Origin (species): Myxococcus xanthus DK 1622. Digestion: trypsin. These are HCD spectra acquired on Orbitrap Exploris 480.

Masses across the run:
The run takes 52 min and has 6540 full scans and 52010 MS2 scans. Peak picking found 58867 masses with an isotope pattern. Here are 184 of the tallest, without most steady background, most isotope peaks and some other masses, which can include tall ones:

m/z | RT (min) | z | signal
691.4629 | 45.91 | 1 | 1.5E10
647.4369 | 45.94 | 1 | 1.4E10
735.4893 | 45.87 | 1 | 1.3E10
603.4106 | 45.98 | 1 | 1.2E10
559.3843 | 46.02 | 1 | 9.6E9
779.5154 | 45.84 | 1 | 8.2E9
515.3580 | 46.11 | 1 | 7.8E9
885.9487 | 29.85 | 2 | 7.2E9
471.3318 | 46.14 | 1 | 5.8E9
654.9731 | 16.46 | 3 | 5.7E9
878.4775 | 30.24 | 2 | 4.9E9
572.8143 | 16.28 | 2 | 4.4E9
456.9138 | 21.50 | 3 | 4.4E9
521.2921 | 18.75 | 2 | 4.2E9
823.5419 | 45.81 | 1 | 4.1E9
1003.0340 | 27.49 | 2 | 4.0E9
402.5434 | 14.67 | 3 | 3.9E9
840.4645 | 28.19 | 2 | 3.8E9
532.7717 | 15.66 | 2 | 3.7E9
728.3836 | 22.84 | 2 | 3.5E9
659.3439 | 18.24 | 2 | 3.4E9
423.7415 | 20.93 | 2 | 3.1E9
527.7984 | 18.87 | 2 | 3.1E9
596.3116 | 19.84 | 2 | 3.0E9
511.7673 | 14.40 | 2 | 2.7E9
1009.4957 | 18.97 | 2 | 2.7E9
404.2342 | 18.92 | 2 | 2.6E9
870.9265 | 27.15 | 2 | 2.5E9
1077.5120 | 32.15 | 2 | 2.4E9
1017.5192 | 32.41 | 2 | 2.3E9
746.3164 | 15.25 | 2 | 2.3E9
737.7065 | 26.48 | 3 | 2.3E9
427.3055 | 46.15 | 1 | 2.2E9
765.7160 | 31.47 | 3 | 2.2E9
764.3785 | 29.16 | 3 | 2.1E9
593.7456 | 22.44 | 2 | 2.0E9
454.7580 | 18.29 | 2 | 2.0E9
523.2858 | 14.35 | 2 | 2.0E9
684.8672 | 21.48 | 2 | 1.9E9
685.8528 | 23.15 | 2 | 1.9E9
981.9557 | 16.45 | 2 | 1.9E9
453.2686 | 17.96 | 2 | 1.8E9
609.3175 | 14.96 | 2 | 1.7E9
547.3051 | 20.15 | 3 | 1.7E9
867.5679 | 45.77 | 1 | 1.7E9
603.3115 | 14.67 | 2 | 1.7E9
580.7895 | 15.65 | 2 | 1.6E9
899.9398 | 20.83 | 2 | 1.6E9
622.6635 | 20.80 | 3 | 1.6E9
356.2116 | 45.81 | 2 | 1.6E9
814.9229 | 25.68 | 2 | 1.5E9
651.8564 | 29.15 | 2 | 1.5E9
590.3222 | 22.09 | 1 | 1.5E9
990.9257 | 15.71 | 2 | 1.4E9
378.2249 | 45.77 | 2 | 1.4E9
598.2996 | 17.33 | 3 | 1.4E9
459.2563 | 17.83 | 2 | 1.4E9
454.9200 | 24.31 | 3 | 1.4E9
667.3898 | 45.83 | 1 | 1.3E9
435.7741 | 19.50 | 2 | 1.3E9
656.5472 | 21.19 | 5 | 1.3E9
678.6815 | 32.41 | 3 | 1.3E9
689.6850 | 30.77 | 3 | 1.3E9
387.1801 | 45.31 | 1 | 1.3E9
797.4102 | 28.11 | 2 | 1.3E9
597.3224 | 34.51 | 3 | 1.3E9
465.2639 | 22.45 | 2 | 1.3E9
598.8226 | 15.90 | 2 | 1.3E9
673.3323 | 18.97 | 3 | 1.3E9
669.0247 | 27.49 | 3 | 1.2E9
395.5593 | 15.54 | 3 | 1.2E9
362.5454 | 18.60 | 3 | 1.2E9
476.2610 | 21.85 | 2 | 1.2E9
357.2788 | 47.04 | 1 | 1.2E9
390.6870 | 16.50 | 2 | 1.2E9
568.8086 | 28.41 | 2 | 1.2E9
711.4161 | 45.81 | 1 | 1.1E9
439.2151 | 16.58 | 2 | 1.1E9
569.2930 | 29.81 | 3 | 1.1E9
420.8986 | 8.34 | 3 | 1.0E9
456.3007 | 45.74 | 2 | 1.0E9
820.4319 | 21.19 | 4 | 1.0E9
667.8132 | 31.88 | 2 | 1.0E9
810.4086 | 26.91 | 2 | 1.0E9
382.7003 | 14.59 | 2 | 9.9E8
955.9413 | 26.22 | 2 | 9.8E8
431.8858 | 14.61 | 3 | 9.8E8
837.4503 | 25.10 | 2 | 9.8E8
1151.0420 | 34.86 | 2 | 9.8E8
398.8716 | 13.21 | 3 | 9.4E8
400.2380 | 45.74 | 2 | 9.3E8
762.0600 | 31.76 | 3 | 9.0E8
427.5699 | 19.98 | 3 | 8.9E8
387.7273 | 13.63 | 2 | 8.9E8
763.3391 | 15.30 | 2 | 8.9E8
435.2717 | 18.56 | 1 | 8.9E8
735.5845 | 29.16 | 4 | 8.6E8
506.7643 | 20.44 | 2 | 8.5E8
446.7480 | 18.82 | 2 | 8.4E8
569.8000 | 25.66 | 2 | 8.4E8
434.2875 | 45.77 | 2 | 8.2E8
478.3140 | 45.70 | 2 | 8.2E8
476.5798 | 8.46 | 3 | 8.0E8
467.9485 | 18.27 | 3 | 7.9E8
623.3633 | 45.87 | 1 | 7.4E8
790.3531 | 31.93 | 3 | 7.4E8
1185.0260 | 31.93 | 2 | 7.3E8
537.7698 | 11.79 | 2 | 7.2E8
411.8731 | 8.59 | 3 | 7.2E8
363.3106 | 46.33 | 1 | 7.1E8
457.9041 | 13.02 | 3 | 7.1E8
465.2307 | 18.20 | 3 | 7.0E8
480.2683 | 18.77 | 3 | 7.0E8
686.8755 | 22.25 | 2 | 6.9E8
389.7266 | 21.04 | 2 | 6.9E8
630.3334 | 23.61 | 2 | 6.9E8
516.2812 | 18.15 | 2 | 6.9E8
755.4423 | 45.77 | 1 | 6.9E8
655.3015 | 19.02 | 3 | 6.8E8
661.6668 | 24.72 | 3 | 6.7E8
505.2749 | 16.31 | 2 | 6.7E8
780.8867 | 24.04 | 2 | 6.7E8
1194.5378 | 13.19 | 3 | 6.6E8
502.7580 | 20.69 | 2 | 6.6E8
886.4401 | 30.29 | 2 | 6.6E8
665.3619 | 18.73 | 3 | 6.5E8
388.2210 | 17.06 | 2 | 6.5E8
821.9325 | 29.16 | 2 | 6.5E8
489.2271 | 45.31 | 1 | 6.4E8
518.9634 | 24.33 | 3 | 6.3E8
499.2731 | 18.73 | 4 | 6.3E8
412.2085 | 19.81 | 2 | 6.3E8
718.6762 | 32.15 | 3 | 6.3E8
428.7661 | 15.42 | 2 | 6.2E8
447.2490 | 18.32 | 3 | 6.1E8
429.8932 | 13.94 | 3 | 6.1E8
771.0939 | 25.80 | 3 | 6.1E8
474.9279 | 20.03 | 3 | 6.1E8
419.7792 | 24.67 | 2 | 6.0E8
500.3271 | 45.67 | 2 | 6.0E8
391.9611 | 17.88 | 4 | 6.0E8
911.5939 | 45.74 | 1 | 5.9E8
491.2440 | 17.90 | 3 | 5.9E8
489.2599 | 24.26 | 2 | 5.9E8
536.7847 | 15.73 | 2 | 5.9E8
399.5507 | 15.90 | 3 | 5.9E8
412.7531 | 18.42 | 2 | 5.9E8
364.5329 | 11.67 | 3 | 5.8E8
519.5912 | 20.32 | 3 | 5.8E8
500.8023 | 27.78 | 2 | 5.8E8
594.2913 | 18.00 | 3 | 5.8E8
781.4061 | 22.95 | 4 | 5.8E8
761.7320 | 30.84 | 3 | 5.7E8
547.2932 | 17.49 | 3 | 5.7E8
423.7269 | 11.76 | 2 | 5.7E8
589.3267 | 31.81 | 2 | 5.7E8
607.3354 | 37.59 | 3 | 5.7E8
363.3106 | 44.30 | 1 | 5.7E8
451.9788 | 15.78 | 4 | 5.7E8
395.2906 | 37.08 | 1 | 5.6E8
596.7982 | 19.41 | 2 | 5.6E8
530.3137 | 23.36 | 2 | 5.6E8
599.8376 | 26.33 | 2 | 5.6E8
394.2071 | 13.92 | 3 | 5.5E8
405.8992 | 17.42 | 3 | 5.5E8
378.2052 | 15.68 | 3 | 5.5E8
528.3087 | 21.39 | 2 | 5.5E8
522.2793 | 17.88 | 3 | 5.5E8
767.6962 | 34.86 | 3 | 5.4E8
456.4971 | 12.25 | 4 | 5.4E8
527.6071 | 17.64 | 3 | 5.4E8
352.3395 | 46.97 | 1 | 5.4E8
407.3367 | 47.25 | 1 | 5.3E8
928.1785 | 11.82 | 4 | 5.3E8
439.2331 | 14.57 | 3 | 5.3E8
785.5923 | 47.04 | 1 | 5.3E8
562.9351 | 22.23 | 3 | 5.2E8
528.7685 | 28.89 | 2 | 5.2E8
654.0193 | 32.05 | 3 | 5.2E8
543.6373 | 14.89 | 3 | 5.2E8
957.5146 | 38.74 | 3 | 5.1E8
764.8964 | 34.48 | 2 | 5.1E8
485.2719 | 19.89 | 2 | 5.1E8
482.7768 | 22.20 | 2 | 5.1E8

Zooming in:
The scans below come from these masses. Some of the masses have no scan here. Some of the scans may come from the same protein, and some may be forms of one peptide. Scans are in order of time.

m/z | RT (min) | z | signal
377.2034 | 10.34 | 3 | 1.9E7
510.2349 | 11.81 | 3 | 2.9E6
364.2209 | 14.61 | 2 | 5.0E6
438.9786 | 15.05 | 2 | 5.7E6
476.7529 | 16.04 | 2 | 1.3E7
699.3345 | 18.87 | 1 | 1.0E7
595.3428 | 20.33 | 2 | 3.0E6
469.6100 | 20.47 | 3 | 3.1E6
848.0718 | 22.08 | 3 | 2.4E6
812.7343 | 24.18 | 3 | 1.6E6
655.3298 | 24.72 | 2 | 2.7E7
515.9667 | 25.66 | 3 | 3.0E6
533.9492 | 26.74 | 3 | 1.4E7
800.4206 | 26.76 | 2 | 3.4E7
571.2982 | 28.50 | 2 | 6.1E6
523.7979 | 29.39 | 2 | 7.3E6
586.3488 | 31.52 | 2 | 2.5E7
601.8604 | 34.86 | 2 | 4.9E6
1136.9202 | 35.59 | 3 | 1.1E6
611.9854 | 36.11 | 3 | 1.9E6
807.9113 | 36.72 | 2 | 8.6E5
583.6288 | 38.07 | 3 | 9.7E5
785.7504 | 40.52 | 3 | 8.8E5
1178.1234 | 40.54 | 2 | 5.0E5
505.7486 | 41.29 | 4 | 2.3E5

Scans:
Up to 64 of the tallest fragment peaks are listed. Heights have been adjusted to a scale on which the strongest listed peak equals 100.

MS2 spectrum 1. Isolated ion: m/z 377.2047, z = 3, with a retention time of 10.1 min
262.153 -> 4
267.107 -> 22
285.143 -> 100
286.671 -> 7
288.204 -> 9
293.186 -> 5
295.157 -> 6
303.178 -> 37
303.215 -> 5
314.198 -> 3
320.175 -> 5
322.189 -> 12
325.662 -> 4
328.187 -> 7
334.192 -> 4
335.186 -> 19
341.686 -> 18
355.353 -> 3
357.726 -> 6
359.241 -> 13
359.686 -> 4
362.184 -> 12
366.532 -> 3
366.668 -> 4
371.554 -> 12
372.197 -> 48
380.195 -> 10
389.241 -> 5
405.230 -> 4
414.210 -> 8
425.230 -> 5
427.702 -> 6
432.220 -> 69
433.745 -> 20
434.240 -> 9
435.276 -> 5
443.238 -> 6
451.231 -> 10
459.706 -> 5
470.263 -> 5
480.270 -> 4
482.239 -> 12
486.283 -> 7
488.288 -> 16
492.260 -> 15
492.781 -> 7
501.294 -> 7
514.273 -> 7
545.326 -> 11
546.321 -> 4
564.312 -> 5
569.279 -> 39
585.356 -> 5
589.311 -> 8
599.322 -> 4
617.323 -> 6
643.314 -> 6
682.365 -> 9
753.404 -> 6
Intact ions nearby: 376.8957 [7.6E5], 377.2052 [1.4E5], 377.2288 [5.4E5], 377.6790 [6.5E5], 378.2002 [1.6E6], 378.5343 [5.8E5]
Call: no confident match
Several fragments fit a peptide of similar m/z: EHIAIHEAGR (3+), giving b2 267.107, y3 303.178, b3 380.195, y4 432.220, b4 451.231, b5 564.312, y5 569.279, y6 682.365, y7 753.404

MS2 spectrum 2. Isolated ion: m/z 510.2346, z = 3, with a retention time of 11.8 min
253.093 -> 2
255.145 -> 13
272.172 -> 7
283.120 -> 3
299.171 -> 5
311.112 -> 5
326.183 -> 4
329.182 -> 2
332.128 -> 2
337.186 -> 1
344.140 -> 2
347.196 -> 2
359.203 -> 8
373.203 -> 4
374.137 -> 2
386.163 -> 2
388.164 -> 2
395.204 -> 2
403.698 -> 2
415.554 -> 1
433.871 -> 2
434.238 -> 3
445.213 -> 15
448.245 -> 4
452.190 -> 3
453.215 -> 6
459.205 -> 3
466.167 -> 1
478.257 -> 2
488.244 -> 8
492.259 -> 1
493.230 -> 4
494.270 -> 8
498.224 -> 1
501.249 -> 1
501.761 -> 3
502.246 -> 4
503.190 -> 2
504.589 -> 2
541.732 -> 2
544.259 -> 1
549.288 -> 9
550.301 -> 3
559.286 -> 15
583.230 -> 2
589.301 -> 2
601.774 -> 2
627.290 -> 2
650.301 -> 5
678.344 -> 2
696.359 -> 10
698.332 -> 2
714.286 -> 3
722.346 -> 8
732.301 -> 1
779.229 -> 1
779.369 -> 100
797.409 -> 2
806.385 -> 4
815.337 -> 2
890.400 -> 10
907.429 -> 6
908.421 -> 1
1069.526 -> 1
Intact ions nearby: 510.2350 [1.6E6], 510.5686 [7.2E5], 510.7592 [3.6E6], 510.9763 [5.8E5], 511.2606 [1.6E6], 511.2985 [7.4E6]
Call: YSHDQTTFTTEAK
Match confidence: 0.90
Source protein: Conserved domain protein (MXAN_0751, Q1DEA6)
What each peak is:
347.196  y3
448.245  y4
549.288  y5
696.359  y6
797.409  y7
388.164  b3
503.190  b4
732.301  b6
329.182  y3-H2O
678.344  y6-H2O
714.286  b6-H2O
815.337  b7-H2O
Probably mixed in: LQGYAESPR (2+), giving y2 272.172, b3 299.171, y3 359.203, y5 559.286, y7 779.369, y8 907.429

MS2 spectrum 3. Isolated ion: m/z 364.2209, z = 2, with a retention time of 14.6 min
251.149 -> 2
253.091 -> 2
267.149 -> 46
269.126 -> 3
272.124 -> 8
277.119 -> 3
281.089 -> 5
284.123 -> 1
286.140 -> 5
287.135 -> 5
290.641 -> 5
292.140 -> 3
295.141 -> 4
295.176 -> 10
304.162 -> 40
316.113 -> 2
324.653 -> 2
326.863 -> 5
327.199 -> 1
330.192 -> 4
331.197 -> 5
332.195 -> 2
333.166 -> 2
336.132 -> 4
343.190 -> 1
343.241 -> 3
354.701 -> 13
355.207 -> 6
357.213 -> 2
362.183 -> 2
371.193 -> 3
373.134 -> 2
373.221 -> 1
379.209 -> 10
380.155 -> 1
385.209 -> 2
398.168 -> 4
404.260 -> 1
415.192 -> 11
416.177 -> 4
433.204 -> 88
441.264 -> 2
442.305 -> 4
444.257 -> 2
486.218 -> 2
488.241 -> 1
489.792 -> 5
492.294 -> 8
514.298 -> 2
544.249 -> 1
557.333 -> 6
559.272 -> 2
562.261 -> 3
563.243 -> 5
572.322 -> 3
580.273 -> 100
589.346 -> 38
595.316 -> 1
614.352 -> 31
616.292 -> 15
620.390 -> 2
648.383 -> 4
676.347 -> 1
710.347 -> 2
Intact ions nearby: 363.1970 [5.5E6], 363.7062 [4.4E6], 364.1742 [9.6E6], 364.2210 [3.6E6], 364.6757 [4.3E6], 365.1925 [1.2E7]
Call: LGDVVPK
Match confidence: 0.90
Source protein: Photosynthetic protein synthase I (MXAN_6085, Q1CZF3)
What each peak is:
343.241  y3
442.305  y4
557.333  y5
614.352  y6
286.140  b3
385.209  b4
357.213  a4

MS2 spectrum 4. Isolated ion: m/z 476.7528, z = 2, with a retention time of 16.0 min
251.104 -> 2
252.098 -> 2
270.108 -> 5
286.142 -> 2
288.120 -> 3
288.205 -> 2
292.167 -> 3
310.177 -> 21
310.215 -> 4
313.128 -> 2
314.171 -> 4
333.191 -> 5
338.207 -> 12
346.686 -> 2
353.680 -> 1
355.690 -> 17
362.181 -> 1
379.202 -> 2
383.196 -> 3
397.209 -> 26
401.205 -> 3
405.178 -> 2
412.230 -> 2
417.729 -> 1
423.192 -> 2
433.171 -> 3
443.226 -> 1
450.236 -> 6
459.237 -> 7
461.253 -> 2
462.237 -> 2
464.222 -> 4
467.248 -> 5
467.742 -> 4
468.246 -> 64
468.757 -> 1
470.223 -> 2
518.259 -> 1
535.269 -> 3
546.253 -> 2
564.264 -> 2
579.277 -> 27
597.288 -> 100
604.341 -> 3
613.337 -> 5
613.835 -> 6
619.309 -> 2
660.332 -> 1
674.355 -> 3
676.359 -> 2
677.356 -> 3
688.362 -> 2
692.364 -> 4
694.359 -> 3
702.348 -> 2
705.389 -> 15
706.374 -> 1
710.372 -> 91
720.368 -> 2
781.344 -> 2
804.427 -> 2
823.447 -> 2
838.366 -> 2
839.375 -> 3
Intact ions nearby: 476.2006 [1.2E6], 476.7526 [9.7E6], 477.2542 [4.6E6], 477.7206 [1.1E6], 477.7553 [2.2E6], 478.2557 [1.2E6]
Call: EIIEASYK
Match confidence: 0.99
Source protein: Small ribosomal subunit protein uS13 (rpsM, Q1D751)
What each peak is:
310.177  y2
397.209  y3
468.246  y4
597.288  y5
710.372  y6
355.690  y6²⁺
412.230  y7²⁺
292.167  y2-H2O
379.202  y3-H2O
450.236  y4-H2O
579.277  y5-H2O
692.364  y6-H2O
346.686  y6-H2O²⁺
338.207  b3-H2O
467.248  b4-H2O
251.104  int(SY)
270.108  int(EAS-H2O)
288.120  int(EAS)
314.171  int(IEA)
401.205  int(IEAS)

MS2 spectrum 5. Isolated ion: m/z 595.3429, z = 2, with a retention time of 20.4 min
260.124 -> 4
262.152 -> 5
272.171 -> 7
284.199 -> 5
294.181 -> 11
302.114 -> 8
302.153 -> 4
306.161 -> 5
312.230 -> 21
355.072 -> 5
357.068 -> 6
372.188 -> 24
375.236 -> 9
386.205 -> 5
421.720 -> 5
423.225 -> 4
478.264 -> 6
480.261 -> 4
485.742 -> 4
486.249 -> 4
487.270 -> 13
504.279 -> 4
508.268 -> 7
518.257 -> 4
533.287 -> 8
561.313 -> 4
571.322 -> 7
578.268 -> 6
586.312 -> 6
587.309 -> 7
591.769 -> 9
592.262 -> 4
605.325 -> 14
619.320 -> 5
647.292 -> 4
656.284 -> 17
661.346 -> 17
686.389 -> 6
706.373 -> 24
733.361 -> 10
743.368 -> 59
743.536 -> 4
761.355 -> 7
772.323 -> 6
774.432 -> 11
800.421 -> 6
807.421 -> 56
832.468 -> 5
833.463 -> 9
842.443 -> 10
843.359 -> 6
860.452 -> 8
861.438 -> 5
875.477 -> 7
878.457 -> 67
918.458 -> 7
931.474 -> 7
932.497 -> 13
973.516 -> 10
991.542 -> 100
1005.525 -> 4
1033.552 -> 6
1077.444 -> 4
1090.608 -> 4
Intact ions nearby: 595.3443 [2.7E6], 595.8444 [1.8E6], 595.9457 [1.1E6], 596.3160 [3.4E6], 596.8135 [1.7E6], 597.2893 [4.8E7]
Call: VVLATTTELSR
Match confidence: 0.99
Source protein: Hsp33 family protein (MXAN_1073, Q1DDE0)
What each peak is:
262.152  y2
375.236  y3
504.279  y4
605.325  y5
706.373  y6
807.421  y7
878.457  y8
991.542  y9
1090.608  y10
312.230  b3
587.309  y5-H2O
860.452  y8-H2O
861.438  y8-NH3
487.270  y9-H2O²⁺
284.199  int(VLA)
Probably mixed in: SATGTLQQVMR (2+), giving b3 260.124, y2 306.161, y4 533.287, y5 661.346, y6 774.432, y7 875.477, y8 932.497, y9 1033.552

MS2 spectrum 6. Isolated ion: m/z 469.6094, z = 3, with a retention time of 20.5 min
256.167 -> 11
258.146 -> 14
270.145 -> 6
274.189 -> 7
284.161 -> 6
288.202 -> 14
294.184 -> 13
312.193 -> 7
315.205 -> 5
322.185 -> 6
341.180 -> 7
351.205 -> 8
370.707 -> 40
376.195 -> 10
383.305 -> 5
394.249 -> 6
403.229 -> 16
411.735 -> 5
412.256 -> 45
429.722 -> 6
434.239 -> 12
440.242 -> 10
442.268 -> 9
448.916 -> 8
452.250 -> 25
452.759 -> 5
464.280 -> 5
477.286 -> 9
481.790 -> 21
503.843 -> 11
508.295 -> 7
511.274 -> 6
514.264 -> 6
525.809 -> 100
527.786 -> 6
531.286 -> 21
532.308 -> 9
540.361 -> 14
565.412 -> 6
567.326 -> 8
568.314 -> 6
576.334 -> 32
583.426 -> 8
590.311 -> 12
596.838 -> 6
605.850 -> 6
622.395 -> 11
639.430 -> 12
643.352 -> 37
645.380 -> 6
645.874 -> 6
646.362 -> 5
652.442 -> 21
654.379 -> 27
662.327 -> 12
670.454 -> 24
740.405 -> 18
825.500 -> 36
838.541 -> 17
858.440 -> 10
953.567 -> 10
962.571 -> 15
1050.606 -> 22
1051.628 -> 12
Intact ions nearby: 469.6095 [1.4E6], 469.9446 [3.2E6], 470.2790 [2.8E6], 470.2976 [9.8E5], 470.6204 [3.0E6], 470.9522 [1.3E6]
Call: VGVTPQWVKPPAK
Match confidence: 0.99
Source protein: Uncharacterized protein (MXAN_2344, Q1D9V9)
What each peak is:
315.205  y3
412.256  y4
540.361  y5
639.430  y6
825.500  y7
953.567  y8
477.286  y8²⁺
1050.606  y9
525.809  y9²⁺
576.334  y10²⁺
654.379  y12²⁺
256.167  b3
394.249  y4-H2O
622.395  y6-NH3
567.326  y10-H2O²⁺
645.380  y12-H2O²⁺
645.874  y12-NH3²⁺
258.146  int(GVT)

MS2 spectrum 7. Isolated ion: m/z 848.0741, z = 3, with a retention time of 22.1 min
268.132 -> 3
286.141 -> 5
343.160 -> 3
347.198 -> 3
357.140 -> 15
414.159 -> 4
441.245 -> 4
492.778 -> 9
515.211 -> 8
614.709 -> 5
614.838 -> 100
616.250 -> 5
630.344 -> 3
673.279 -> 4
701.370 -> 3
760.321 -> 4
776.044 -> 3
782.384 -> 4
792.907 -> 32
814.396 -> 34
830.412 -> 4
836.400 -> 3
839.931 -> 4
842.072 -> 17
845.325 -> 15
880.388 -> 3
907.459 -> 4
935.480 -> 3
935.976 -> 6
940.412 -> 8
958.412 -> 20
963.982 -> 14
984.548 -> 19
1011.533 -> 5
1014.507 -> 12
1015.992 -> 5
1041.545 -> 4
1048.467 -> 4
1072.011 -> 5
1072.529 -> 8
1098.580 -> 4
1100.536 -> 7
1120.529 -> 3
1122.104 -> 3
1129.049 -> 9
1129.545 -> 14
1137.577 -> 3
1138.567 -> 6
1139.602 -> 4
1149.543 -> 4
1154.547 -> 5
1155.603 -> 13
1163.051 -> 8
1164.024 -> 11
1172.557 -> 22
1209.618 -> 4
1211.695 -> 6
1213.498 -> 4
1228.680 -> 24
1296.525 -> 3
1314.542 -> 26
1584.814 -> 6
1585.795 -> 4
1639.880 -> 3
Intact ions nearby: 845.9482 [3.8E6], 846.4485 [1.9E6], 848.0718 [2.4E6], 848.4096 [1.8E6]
Call: TPSGGDTGGDLPSGDPFPTRPSVEAK
Match confidence: 0.99
Source protein: Conserved domain protein (MXAN_0751, Q1DEA6)
What each peak is:
347.198  y3
630.344  y6
984.548  y9
492.778  y9²⁺
1228.680  y11
614.838  y11²⁺
1584.814  y15
792.907  y15²⁺
935.480  y18²⁺
963.982  y19²⁺
1014.507  y20²⁺
1072.011  y21²⁺
1100.536  y22²⁺
1129.049  y23²⁺
1172.557  y24²⁺
814.396  y25³⁺
286.141  b3
343.160  b4
515.211  b6
616.250  b7
673.279  b8
845.325  b10
958.412  b11
1314.542  b15
1163.051  b24²⁺
1120.529  y23-NH3²⁺
1164.024  y24-NH3²⁺
268.132  b3-H2O
940.412  b11-H2O
1296.525  b15-H2O
842.072  p-H2O³⁺
357.140  int(PSGD)
935.976  y18²⁺ 13C
1129.545  y23²⁺ 13C

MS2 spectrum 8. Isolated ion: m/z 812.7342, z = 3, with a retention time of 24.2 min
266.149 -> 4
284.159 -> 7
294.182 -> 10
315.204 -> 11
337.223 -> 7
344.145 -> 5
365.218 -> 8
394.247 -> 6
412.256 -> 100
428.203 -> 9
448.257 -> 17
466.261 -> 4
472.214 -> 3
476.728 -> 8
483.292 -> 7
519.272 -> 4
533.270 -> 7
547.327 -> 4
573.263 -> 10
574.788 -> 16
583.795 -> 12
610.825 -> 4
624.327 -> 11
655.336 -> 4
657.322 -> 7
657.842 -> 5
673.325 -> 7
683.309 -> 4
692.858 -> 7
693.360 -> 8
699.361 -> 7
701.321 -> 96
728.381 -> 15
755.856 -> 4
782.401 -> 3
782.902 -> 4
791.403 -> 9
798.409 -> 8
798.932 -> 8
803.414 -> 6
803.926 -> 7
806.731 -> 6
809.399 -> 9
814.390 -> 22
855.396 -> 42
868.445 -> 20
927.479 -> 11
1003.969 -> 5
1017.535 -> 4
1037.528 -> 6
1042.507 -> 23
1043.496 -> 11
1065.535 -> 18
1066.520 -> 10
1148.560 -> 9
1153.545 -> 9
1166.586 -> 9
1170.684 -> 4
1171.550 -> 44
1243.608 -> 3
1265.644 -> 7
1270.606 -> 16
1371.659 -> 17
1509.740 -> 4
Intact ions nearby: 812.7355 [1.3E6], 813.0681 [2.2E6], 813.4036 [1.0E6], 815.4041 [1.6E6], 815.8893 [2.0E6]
Call: DRAETQPGPLTVEDLDDTAPPAK
Match confidence: 0.99
Source protein: Uncharacterized protein (MXAN_2344, Q1D9V9)
What each peak is:
315.204  y3
412.256  y4
483.292  y5
699.361  y7
814.390  y8
927.479  y9
1042.507  y10
1171.550  y11
1270.606  y12
1371.659  y13
791.403  y15²⁺
868.445  y17²⁺
472.214  b4
573.263  b5
701.321  b6
855.396  b8
428.203  b8²⁺
476.728  b9²⁺
1065.535  b10
533.270  b10²⁺
1166.586  b11
583.795  b11²⁺
1265.644  b12
394.247  y4-H2O
466.261  y5-NH3
284.159  y6-NH3²⁺
1153.545  y11-H2O
782.401  y15-H2O²⁺
683.309  b6-H2O
1148.560  b11-H2O
574.788  b11-H2O²⁺
624.327  b12-H2O²⁺
1003.969  b19-H2O²⁺
673.325  a6
806.731  p-H2O³⁺
266.149  int(APP)
344.145  int(VED)
365.218  int(PGPL)
782.902  y15-H2O²⁺ 13C

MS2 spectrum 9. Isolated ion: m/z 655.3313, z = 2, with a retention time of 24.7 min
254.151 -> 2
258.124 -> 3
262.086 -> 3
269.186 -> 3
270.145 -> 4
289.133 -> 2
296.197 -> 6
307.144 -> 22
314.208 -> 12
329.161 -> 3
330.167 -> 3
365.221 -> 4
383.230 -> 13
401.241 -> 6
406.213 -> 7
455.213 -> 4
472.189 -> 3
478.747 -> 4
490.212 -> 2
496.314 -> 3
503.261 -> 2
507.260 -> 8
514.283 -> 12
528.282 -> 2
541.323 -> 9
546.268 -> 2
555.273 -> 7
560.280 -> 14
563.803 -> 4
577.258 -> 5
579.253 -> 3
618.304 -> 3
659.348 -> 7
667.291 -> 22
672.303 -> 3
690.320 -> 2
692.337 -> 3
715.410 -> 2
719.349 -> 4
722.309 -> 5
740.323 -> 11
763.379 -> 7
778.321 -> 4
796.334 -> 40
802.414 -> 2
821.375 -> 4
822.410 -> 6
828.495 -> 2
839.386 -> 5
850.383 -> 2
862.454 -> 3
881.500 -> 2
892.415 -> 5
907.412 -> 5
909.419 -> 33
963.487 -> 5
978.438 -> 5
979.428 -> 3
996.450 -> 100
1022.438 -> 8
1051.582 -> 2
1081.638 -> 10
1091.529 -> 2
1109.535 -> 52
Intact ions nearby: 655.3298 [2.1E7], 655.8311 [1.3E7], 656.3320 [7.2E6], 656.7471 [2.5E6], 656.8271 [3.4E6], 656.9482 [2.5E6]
Call: SIISLEC(cam)TVC(cam)K
Match confidence: 0.99
Source protein: Large ribosomal subunit protein bL33A (rpmG1, Q1D7V0)
What each peak is:
307.144  y2
406.213  y3
507.260  y4
667.291  y5
796.334  y6
909.419  y7
455.213  y7²⁺
996.450  y8
1109.535  y9
555.273  y9²⁺
314.208  b3
401.241  b4
289.133  y2-H2O
778.321  y6-H2O
978.438  y8-H2O
979.428  y8-NH3
490.212  y8-NH3²⁺
1091.529  y9-H2O
546.268  y9-H2O²⁺
296.197  b3-H2O
383.230  b4-H2O
496.314  b5-H2O
262.086  int(C(cam)T)
330.167  int(SLE)
Probably mixed in: NAHSATTWSGQYVGGAEAR (3+), giving y5 503.261, y6 560.280, y7 659.348, y8 822.410

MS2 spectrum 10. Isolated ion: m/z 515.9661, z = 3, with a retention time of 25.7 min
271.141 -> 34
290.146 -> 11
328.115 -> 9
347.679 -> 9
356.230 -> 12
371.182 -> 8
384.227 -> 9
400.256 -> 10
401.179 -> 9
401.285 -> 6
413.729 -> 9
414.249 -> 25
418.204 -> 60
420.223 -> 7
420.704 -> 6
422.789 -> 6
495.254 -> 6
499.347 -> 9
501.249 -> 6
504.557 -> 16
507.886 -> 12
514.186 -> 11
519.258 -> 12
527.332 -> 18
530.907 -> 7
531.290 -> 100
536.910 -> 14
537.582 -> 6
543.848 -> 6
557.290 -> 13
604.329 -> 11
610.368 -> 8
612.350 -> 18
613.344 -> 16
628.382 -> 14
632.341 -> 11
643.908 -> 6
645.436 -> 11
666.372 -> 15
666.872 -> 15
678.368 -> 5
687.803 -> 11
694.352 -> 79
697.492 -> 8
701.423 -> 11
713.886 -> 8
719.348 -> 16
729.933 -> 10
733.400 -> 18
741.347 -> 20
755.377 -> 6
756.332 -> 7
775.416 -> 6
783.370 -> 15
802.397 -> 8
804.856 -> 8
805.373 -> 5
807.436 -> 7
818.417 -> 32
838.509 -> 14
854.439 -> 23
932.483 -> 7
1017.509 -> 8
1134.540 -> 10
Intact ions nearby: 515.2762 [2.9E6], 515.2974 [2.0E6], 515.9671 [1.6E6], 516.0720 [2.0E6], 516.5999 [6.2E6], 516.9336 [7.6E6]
Call: SGDSIVKDVSAVLKK
Match confidence: 0.90
Source protein: DofB protein (dofB, Q1D4M7)
What each peak is:
645.436  y6
543.848  y10²⁺
643.908  y12²⁺
701.423  y13²⁺
729.933  y14²⁺
802.397  b8
Probably mixed in: KFDAGIAEIISHYPPDRK (4+), giving b5 519.258, y5 612.350, b6 632.341, y6 775.416

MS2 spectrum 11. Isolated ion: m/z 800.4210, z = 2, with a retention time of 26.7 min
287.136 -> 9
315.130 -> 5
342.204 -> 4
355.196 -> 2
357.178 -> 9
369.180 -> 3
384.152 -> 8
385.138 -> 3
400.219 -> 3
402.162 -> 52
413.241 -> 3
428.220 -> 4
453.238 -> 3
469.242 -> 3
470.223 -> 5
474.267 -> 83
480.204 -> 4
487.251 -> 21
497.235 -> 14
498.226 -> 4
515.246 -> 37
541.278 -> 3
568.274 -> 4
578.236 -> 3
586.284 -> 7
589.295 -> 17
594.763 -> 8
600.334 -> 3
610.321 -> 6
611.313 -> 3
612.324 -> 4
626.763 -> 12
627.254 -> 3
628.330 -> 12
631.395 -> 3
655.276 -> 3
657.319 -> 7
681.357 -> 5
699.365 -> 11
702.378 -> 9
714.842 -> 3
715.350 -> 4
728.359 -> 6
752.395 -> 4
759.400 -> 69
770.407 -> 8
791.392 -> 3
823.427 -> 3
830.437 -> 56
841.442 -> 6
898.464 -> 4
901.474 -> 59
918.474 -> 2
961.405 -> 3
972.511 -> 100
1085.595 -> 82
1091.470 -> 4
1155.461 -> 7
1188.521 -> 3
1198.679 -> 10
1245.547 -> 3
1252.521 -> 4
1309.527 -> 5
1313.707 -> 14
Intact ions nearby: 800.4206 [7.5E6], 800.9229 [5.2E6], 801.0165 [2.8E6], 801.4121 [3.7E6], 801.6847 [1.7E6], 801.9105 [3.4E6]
Call: SAQDIIAAAGIDPTTR
Match confidence: 0.99
Source protein: Small ribosomal subunit protein uS13 (rpsM, Q1D751)
What each peak is:
474.267  y4
589.295  y5
702.378  y6
759.400  y7
830.437  y8
901.474  y9
972.511  y10
1085.595  y11
1198.679  y12
1313.707  y13
287.136  b3
402.162  b4
515.246  b5
628.330  b6
699.365  b7
770.407  b8
841.442  b9
898.464  b10
384.152  b4-H2O
385.138  b4-NH3
497.235  b5-H2O
610.321  b6-H2O
681.357  b7-H2O
752.395  b8-H2O
823.427  b9-H2O
487.251  a5
600.334  a6
315.130  int(AQD)
342.204  int(DII)
357.178  int(QDI)
413.241  int(DIIA)

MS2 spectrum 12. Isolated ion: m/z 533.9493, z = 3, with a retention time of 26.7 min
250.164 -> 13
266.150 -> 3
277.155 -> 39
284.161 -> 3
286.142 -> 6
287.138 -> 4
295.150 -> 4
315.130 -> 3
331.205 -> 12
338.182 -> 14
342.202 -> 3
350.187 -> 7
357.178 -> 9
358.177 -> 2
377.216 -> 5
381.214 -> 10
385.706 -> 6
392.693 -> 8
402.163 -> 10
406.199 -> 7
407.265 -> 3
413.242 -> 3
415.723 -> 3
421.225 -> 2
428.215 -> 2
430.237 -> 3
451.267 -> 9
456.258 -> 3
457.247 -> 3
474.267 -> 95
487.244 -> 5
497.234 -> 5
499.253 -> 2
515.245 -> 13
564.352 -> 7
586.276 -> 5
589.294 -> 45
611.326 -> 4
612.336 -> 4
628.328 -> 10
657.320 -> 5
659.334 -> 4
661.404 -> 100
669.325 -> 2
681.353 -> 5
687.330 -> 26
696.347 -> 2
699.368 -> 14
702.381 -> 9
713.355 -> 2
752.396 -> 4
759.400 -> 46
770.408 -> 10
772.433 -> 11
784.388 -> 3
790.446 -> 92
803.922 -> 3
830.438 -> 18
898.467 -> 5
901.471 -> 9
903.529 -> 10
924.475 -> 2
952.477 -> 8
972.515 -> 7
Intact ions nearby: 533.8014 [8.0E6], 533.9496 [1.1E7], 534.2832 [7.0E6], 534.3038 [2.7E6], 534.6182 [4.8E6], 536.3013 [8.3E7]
The same neutral mass as scan 11, in a different charge state and at about the same time. Shared peaks include scan 11's b10, y4, y5, y6, y7, y8, y9 and y10.
Call: SAQDIIAAAGIDPTTR
Match confidence: 0.99
Source protein: Small ribosomal subunit protein uS13 (rpsM, Q1D751)
What each peak is:
377.216  y3
474.267  y4
589.294  y5
295.150  y5²⁺
702.381  y6
759.400  y7
830.438  y8
415.723  y8²⁺
901.471  y9
972.515  y10
287.138  b3
402.163  b4
515.245  b5
628.328  b6
699.368  b7
770.408  b8
898.467  b10
456.258  y4-H2O
457.247  y4-NH3
286.142  y5-H2O²⁺
497.234  b5-H2O
681.353  b7-H2O
752.396  b8-H2O
315.130  int(AQD)
342.202  int(DII)
357.178  int(QDI)
413.242  int(DIIA)
428.215  int(AQDI)
Probably mixed in: YIEPLLYR (2+), giving b2 277.155, y2 338.182, b3 406.199, y3 451.267, y4 564.352, y5 661.404, y6 790.446, y7 903.529

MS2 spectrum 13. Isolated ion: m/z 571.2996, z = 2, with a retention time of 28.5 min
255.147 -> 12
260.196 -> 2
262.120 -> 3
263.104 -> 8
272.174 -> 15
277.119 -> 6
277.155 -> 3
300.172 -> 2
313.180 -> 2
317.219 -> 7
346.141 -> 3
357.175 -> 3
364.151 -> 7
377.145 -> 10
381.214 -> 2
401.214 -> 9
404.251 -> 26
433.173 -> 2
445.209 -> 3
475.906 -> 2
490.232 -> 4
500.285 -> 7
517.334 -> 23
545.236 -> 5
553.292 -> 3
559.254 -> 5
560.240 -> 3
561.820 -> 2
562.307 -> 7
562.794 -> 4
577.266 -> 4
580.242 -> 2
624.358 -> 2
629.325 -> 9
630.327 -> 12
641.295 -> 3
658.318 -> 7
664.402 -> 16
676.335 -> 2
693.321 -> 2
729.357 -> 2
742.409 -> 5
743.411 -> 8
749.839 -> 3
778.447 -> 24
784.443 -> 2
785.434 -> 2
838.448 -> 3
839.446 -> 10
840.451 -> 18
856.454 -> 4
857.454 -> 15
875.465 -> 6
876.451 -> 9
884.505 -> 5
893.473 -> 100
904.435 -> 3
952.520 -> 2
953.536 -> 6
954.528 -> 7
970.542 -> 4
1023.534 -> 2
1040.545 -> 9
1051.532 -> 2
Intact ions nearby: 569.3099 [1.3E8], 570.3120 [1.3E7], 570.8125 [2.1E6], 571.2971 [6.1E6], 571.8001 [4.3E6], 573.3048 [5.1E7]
Call: TFDNFLSVAK
Match confidence: 0.99
Source protein: DofB protein (dofB, Q1D4M7)
What each peak is:
317.219  y3
404.251  y4
517.334  y5
664.402  y6
778.447  y7
893.473  y8
1040.545  y9
364.151  b3
381.214  y7-NH3²⁺
875.465  y8-H2O
876.451  y8-NH3
346.141  b3-H2O
262.120  int(NF)
263.104  int(FD)
377.145  int(FDN)
490.232  int(DNFL)

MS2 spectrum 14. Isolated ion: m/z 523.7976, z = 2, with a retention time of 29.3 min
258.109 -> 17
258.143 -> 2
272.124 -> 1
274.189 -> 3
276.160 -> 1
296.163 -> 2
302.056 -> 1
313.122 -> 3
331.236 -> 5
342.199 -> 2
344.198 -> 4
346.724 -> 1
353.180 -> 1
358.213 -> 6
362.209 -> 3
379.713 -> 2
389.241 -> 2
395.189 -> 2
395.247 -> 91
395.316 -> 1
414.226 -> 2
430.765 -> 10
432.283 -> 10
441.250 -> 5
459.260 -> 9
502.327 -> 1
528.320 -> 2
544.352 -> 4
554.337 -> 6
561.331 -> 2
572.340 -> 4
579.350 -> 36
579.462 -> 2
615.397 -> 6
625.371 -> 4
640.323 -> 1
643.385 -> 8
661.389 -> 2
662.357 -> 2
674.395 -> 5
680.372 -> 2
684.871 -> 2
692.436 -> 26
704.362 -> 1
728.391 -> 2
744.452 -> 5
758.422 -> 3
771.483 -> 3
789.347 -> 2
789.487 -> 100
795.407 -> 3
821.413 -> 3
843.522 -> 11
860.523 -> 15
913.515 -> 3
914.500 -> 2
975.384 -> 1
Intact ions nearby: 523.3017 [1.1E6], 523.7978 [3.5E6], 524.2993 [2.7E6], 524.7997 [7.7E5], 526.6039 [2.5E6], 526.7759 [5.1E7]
Call: DAAPLFTLAK
Match confidence: 0.99
Source protein: DofB protein (dofB, Q1D4M7)
What each peak is:
331.236  y3
432.283  y4
579.350  y5
692.436  y6
346.724  y6²⁺
789.487  y7
395.247  y7²⁺
860.523  y8
430.765  y8²⁺
258.109  b3
771.483  y7-H2O
344.198  int(LFT-H2O)
358.213  int(PLF)
362.209  int(LFT)
459.260  int(PLFT)
643.385  int(PLFTLA)
Probably mixed in: AMVELLIEK (2+), giving y3 389.241, y4 502.327, y6 744.452, y7 843.522

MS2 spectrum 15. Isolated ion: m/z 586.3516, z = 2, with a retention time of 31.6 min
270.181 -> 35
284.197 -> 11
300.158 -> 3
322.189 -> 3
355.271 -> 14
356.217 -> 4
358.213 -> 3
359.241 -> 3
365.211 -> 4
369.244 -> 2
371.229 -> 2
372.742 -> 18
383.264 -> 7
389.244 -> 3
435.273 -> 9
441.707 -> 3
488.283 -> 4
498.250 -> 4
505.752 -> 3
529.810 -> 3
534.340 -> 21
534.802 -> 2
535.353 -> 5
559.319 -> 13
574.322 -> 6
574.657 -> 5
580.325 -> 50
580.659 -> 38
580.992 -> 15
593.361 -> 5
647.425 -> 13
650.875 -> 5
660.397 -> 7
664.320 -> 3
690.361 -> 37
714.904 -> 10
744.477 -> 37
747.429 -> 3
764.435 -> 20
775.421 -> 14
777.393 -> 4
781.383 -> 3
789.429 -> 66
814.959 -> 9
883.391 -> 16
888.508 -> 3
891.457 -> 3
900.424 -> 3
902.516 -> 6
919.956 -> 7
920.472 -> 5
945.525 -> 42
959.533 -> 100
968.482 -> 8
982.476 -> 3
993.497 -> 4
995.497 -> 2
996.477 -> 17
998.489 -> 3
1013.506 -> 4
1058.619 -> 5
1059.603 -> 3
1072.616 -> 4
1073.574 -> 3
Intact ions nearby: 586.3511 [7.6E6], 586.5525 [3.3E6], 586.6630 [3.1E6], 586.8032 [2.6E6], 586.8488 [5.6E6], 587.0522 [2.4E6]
Call: LLGLDGTIELK
Match confidence: 0.90
Source protein: Uncharacterized protein (MXAN_2344, Q1D9V9)
What each peak is:
389.244  y3
660.397  y6
775.421  y7
888.508  y8
945.525  y9
1058.619  y10
529.810  y10²⁺
284.197  b3
371.229  y3-H2O
322.189  y6-NH3²⁺

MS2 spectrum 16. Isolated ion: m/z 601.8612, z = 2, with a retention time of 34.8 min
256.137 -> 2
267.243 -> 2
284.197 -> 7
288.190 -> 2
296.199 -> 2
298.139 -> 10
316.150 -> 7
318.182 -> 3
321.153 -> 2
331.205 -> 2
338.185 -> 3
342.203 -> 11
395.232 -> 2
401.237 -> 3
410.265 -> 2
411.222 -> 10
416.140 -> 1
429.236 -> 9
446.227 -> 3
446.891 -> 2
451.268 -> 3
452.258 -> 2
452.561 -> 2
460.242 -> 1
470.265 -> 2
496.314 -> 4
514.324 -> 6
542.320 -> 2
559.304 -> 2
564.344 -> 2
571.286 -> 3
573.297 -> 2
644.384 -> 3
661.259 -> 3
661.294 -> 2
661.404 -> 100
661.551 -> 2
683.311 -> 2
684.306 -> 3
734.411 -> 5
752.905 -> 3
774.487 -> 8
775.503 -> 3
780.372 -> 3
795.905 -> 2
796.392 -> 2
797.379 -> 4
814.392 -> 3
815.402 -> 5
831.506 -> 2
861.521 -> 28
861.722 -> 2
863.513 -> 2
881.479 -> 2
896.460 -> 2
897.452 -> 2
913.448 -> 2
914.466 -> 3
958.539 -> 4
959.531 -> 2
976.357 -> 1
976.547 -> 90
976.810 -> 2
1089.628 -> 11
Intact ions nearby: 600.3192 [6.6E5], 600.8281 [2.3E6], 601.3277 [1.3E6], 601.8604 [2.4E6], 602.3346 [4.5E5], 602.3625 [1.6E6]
Call: LLDSLPLLYR
Match confidence: 0.99
Source protein: Uncharacterized protein (MXAN_2344, Q1D9V9)
What each peak is:
338.185  y2
451.268  y3
661.404  y5
331.205  y5²⁺
774.487  y6
861.521  y7
976.547  y8
1089.628  y9
342.203  b3
429.236  b4
542.320  b5
321.153  y2-NH3
644.384  y5-NH3
958.539  y8-H2O
959.531  y8-NH3
411.222  b4-H2O
401.237  a4
514.324  a5
298.139  int(LDS-H2O)
316.150  int(LDS)

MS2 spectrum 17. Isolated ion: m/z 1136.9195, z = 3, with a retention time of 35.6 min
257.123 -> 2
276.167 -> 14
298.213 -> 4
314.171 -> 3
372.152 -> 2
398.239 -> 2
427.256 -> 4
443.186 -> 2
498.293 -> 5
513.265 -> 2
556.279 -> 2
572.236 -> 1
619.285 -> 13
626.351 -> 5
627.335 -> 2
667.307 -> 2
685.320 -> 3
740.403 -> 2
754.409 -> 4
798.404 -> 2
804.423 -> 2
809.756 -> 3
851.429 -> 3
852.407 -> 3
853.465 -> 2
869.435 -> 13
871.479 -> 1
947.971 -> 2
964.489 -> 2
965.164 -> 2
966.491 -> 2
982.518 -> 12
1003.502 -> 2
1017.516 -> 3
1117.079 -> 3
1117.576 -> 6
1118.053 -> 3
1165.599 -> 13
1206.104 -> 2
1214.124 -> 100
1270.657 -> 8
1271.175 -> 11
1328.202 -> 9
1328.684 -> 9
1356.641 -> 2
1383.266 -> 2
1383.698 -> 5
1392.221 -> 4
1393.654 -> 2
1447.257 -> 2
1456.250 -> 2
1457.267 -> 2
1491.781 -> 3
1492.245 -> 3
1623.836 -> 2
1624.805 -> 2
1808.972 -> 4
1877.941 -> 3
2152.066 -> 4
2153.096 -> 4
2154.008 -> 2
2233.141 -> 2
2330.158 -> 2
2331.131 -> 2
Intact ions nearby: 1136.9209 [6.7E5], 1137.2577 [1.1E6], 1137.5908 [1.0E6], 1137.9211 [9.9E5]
Call: AILEAQQDLPPPIQGVDVQEHLGELVPMDTR
Match confidence: 0.90
Source protein: Photosynthetic protein synthase I (MXAN_6085, Q1CZF3)
What each peak is:
276.167  y2
619.285  y5
1017.516  y9
1623.836  y14
947.971  y17²⁺
2233.141  y20
1117.079  y20²⁺
2330.158  y21
1165.599  y21²⁺
1214.124  y22²⁺
1270.657  y23²⁺
1328.202  y24²⁺
1392.221  y25²⁺
1456.250  y26²⁺
1491.781  y27²⁺
298.213  b3
427.256  b4
498.293  b5
626.351  b6
754.409  b7
869.435  b8
982.518  b9
1877.941  y17-NH3
1003.502  y18-NH3²⁺
1383.698  y25-NH3²⁺
1447.257  y26-H2O²⁺
851.429  b8-H2O
852.407  b8-NH3
257.123  int(QQ)
314.171  int(LEA)
372.152  int(QQD)
398.239  int(IQGV)
443.186  int(AQQD)
1117.576  y20²⁺ 13C

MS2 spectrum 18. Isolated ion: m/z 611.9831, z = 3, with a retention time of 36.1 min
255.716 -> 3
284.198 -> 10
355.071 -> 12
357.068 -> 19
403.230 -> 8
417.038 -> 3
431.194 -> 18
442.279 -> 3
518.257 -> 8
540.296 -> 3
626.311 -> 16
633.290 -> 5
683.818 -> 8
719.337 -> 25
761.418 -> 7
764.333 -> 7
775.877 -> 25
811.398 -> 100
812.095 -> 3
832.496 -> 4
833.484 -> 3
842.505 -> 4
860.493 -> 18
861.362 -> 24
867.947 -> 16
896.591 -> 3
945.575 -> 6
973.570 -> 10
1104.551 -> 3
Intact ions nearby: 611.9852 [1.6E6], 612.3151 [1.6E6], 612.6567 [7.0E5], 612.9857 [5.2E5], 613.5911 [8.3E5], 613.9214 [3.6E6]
Call: none found

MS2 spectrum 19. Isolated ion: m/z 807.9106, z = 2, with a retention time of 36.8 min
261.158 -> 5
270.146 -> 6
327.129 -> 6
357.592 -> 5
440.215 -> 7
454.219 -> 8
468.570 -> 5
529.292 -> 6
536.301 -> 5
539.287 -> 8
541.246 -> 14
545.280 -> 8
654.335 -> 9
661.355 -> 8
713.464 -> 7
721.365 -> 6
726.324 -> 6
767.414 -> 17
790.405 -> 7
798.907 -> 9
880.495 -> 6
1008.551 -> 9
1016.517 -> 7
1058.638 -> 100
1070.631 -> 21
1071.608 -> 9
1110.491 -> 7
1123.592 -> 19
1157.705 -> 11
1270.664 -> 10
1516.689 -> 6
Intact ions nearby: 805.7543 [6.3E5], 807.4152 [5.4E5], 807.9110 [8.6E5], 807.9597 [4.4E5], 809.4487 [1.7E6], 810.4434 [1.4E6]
Call: VGTSFDQIILSC(cam)FK
Match confidence: 0.99
Source protein: Photosynthetic protein synthase I (MXAN_6085, Q1CZF3)
What each peak is:
454.219  y3
541.246  y4
654.335  y5
767.414  y6
880.495  y7
1008.551  y8
1123.592  y9
1270.664  y10
721.365  y12-NH3²⁺
798.907  p-H2O²⁺

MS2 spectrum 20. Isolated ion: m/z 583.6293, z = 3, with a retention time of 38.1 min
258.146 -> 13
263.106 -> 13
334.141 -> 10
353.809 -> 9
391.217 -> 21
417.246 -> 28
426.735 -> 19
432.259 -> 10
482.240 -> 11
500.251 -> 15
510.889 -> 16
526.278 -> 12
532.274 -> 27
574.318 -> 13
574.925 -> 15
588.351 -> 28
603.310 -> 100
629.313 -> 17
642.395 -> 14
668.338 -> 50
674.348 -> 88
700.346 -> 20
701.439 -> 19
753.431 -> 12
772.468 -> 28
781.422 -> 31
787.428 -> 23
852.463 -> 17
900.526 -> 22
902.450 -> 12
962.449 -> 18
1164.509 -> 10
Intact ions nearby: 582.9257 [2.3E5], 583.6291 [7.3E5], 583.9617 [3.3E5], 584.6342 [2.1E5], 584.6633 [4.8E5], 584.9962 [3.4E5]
Call: SAVELEAFDLAADLER
Match confidence: 0.99
Source protein: Hsp33 family protein (MXAN_1073, Q1DDE0)
What each peak is:
417.246  y3
532.274  y4
603.310  y5
674.348  y6
787.428  y7
902.450  y8
258.146  b3
629.313  b6
700.346  b7
962.449  b9
334.141  int(AFD)

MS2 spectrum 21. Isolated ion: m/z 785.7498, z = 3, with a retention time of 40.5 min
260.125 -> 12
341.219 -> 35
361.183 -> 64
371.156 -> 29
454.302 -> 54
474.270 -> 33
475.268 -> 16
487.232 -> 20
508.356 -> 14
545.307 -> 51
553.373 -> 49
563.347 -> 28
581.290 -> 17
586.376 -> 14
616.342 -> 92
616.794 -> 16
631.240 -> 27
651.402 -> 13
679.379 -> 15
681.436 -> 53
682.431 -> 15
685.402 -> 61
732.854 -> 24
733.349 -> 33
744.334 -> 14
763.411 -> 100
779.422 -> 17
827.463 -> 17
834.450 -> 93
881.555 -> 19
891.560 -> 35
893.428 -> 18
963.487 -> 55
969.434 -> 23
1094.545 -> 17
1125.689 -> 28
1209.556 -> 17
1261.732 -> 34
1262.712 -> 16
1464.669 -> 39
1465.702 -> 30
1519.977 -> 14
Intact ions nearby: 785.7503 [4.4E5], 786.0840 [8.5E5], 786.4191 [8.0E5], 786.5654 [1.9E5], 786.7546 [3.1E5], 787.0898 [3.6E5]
Call: VAGLLVQPLPSADMEAFAALGER
Match confidence: 0.99
Source protein: Hsp33 family protein (MXAN_1073, Q1DDE0)
What each peak is:
361.183  y3
474.270  y4
545.307  y5
616.342  y6
763.411  y7
834.450  y8
963.487  y9
1094.545  y10
1209.556  y11
1464.669  y14
732.854  y14²⁺
341.219  b4
454.302  b5
553.373  b6
681.436  b7
891.560  b9
1261.732  b13
893.428  y17-NH3²⁺
371.156  int(PSAD)
581.290  int(PLPSAD)
631.240  int(PSADME)
733.349  y14²⁺ 13C

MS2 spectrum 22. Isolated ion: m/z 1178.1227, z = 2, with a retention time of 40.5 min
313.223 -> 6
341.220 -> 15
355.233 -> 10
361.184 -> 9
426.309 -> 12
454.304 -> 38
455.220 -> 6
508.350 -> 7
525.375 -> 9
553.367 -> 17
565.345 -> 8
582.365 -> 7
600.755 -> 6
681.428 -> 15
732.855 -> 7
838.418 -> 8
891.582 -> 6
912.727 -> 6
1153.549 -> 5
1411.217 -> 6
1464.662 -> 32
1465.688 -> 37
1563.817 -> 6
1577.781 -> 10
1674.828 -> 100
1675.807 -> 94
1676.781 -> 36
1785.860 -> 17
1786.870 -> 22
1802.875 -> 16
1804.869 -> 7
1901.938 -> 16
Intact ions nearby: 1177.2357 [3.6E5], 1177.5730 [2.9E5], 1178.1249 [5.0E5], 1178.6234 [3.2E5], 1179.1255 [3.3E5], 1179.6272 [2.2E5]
Same neutral mass as scan 21, at another charge and at about the same time. Shared peaks include that scan's b4, b5, b6, b7, y3, y14 and y14²⁺.
Call: VAGLLVQPLPSADMEAFAALGER
Match confidence: 0.90
Source protein: Hsp33 family protein (MXAN_1073, Q1DDE0)
What each peak is:
361.184  y3
1464.662  y14
732.855  y14²⁺
1577.781  y15
1674.828  y16
1802.875  y17
1901.938  y18
341.220  b4
454.304  b5
553.367  b6
681.428  b7
891.582  b9
1785.860  y17-NH3
313.223  a4
426.309  a5
525.375  a6
355.233  int(AGLL)
1786.870  y17-NH3 13C

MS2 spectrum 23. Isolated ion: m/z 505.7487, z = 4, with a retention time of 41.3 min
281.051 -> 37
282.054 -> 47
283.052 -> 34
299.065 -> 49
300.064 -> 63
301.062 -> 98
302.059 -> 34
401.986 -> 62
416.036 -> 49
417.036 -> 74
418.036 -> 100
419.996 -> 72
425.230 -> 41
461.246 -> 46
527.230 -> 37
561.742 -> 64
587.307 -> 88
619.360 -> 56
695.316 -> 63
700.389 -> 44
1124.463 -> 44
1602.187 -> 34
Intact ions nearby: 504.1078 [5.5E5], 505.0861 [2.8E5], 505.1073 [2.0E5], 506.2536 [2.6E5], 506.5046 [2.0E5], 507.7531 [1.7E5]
Call: unidentified

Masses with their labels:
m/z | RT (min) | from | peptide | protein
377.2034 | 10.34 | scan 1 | unassigned | -
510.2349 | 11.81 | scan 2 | YSHDQTTFTTEAK | Conserved domain protein (Q1DEA6)
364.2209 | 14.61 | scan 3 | LGDVVPK | Photosynthetic protein synthase I (Q1CZF3)
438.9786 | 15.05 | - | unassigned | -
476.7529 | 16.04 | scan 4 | EIIEASYK | rpsM
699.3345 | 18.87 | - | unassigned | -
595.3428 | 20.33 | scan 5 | VVLATTTELSR | Hsp33 family protein (Q1DDE0)
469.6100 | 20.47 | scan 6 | VGVTPQWVKPPAK | Uncharacterized protein (Q1D9V9)
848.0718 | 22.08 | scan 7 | TPSGGDTGGDLPSGDPFPTRPSVEAK | Conserved domain protein (Q1DEA6)
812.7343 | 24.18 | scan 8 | DRAETQPGPLTVEDLDDTAPPAK | Uncharacterized protein (Q1D9V9)
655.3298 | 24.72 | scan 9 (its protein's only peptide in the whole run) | SIISLEC(cam)TVC(cam)K | rpmG1 (rests on one peptide)
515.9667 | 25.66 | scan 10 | SGDSIVKDVSAVLKK | dofB
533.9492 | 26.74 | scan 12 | SAQDIIAAAGIDPTTR | rpsM
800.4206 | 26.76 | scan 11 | SAQDIIAAAGIDPTTR | rpsM
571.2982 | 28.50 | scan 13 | TFDNFLSVAK | dofB
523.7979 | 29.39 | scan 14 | DAAPLFTLAK | dofB
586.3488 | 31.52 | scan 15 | LLGLDGTIELK | Uncharacterized protein (Q1D9V9)
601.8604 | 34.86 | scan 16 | LLDSLPLLYR | Uncharacterized protein (Q1D9V9)
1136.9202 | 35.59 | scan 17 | AILEAQQDLPPPIQGVDVQEHLGELVPMDTR | Photosynthetic protein synthase I (Q1CZF3)
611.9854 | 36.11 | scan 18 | unassigned | -
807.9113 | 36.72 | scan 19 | VGTSFDQIILSC(cam)FK | Photosynthetic protein synthase I (Q1CZF3)
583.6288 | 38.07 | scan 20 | SAVELEAFDLAADLER | Hsp33 family protein (Q1DDE0)
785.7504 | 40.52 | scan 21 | VAGLLVQPLPSADMEAFAALGER | Hsp33 family protein (Q1DDE0)
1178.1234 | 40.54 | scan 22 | VAGLLVQPLPSADMEAFAALGER | Hsp33 family protein (Q1DDE0)
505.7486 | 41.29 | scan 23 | unassigned | -

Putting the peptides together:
- Scans 2 and 7: 2 peptides of Conserved domain protein (MXAN_0751, Q1DEA6). These scans cover residues 33-58 and 462-474 of its 726 residues.
- Scans 3, 17 and 19: 3 peptides of Photosynthetic protein synthase I (MXAN_6085, Q1CZF3). These scans cover residues 43-73, 84-90 and 235-248 of its 293 residues.
- Scans 4, 11 and 12: 2 peptides of Small ribosomal subunit protein uS13 (rpsM, Q1D751). These scans cover residues 29-44 and 58-65 of its 127 residues.
- Scans 5, 20, 21 and 22: 3 peptides of Hsp33 family protein (MXAN_1073, Q1DDE0). These scans cover residues 17-27, 130-145 and 174-196 of its 294 residues.
- Scans 6, 8, 15 and 16: 4 peptides of Uncharacterized protein (MXAN_2344, Q1D9V9). These scans cover residues 4-13, 100-112, 201-223 and 258-268 of its 364 residues.
- Scans 10, 13 and 14: 3 peptides of DofB protein (dofB, Q1D4M7). These scans cover residues 109-143 of its 149 residues.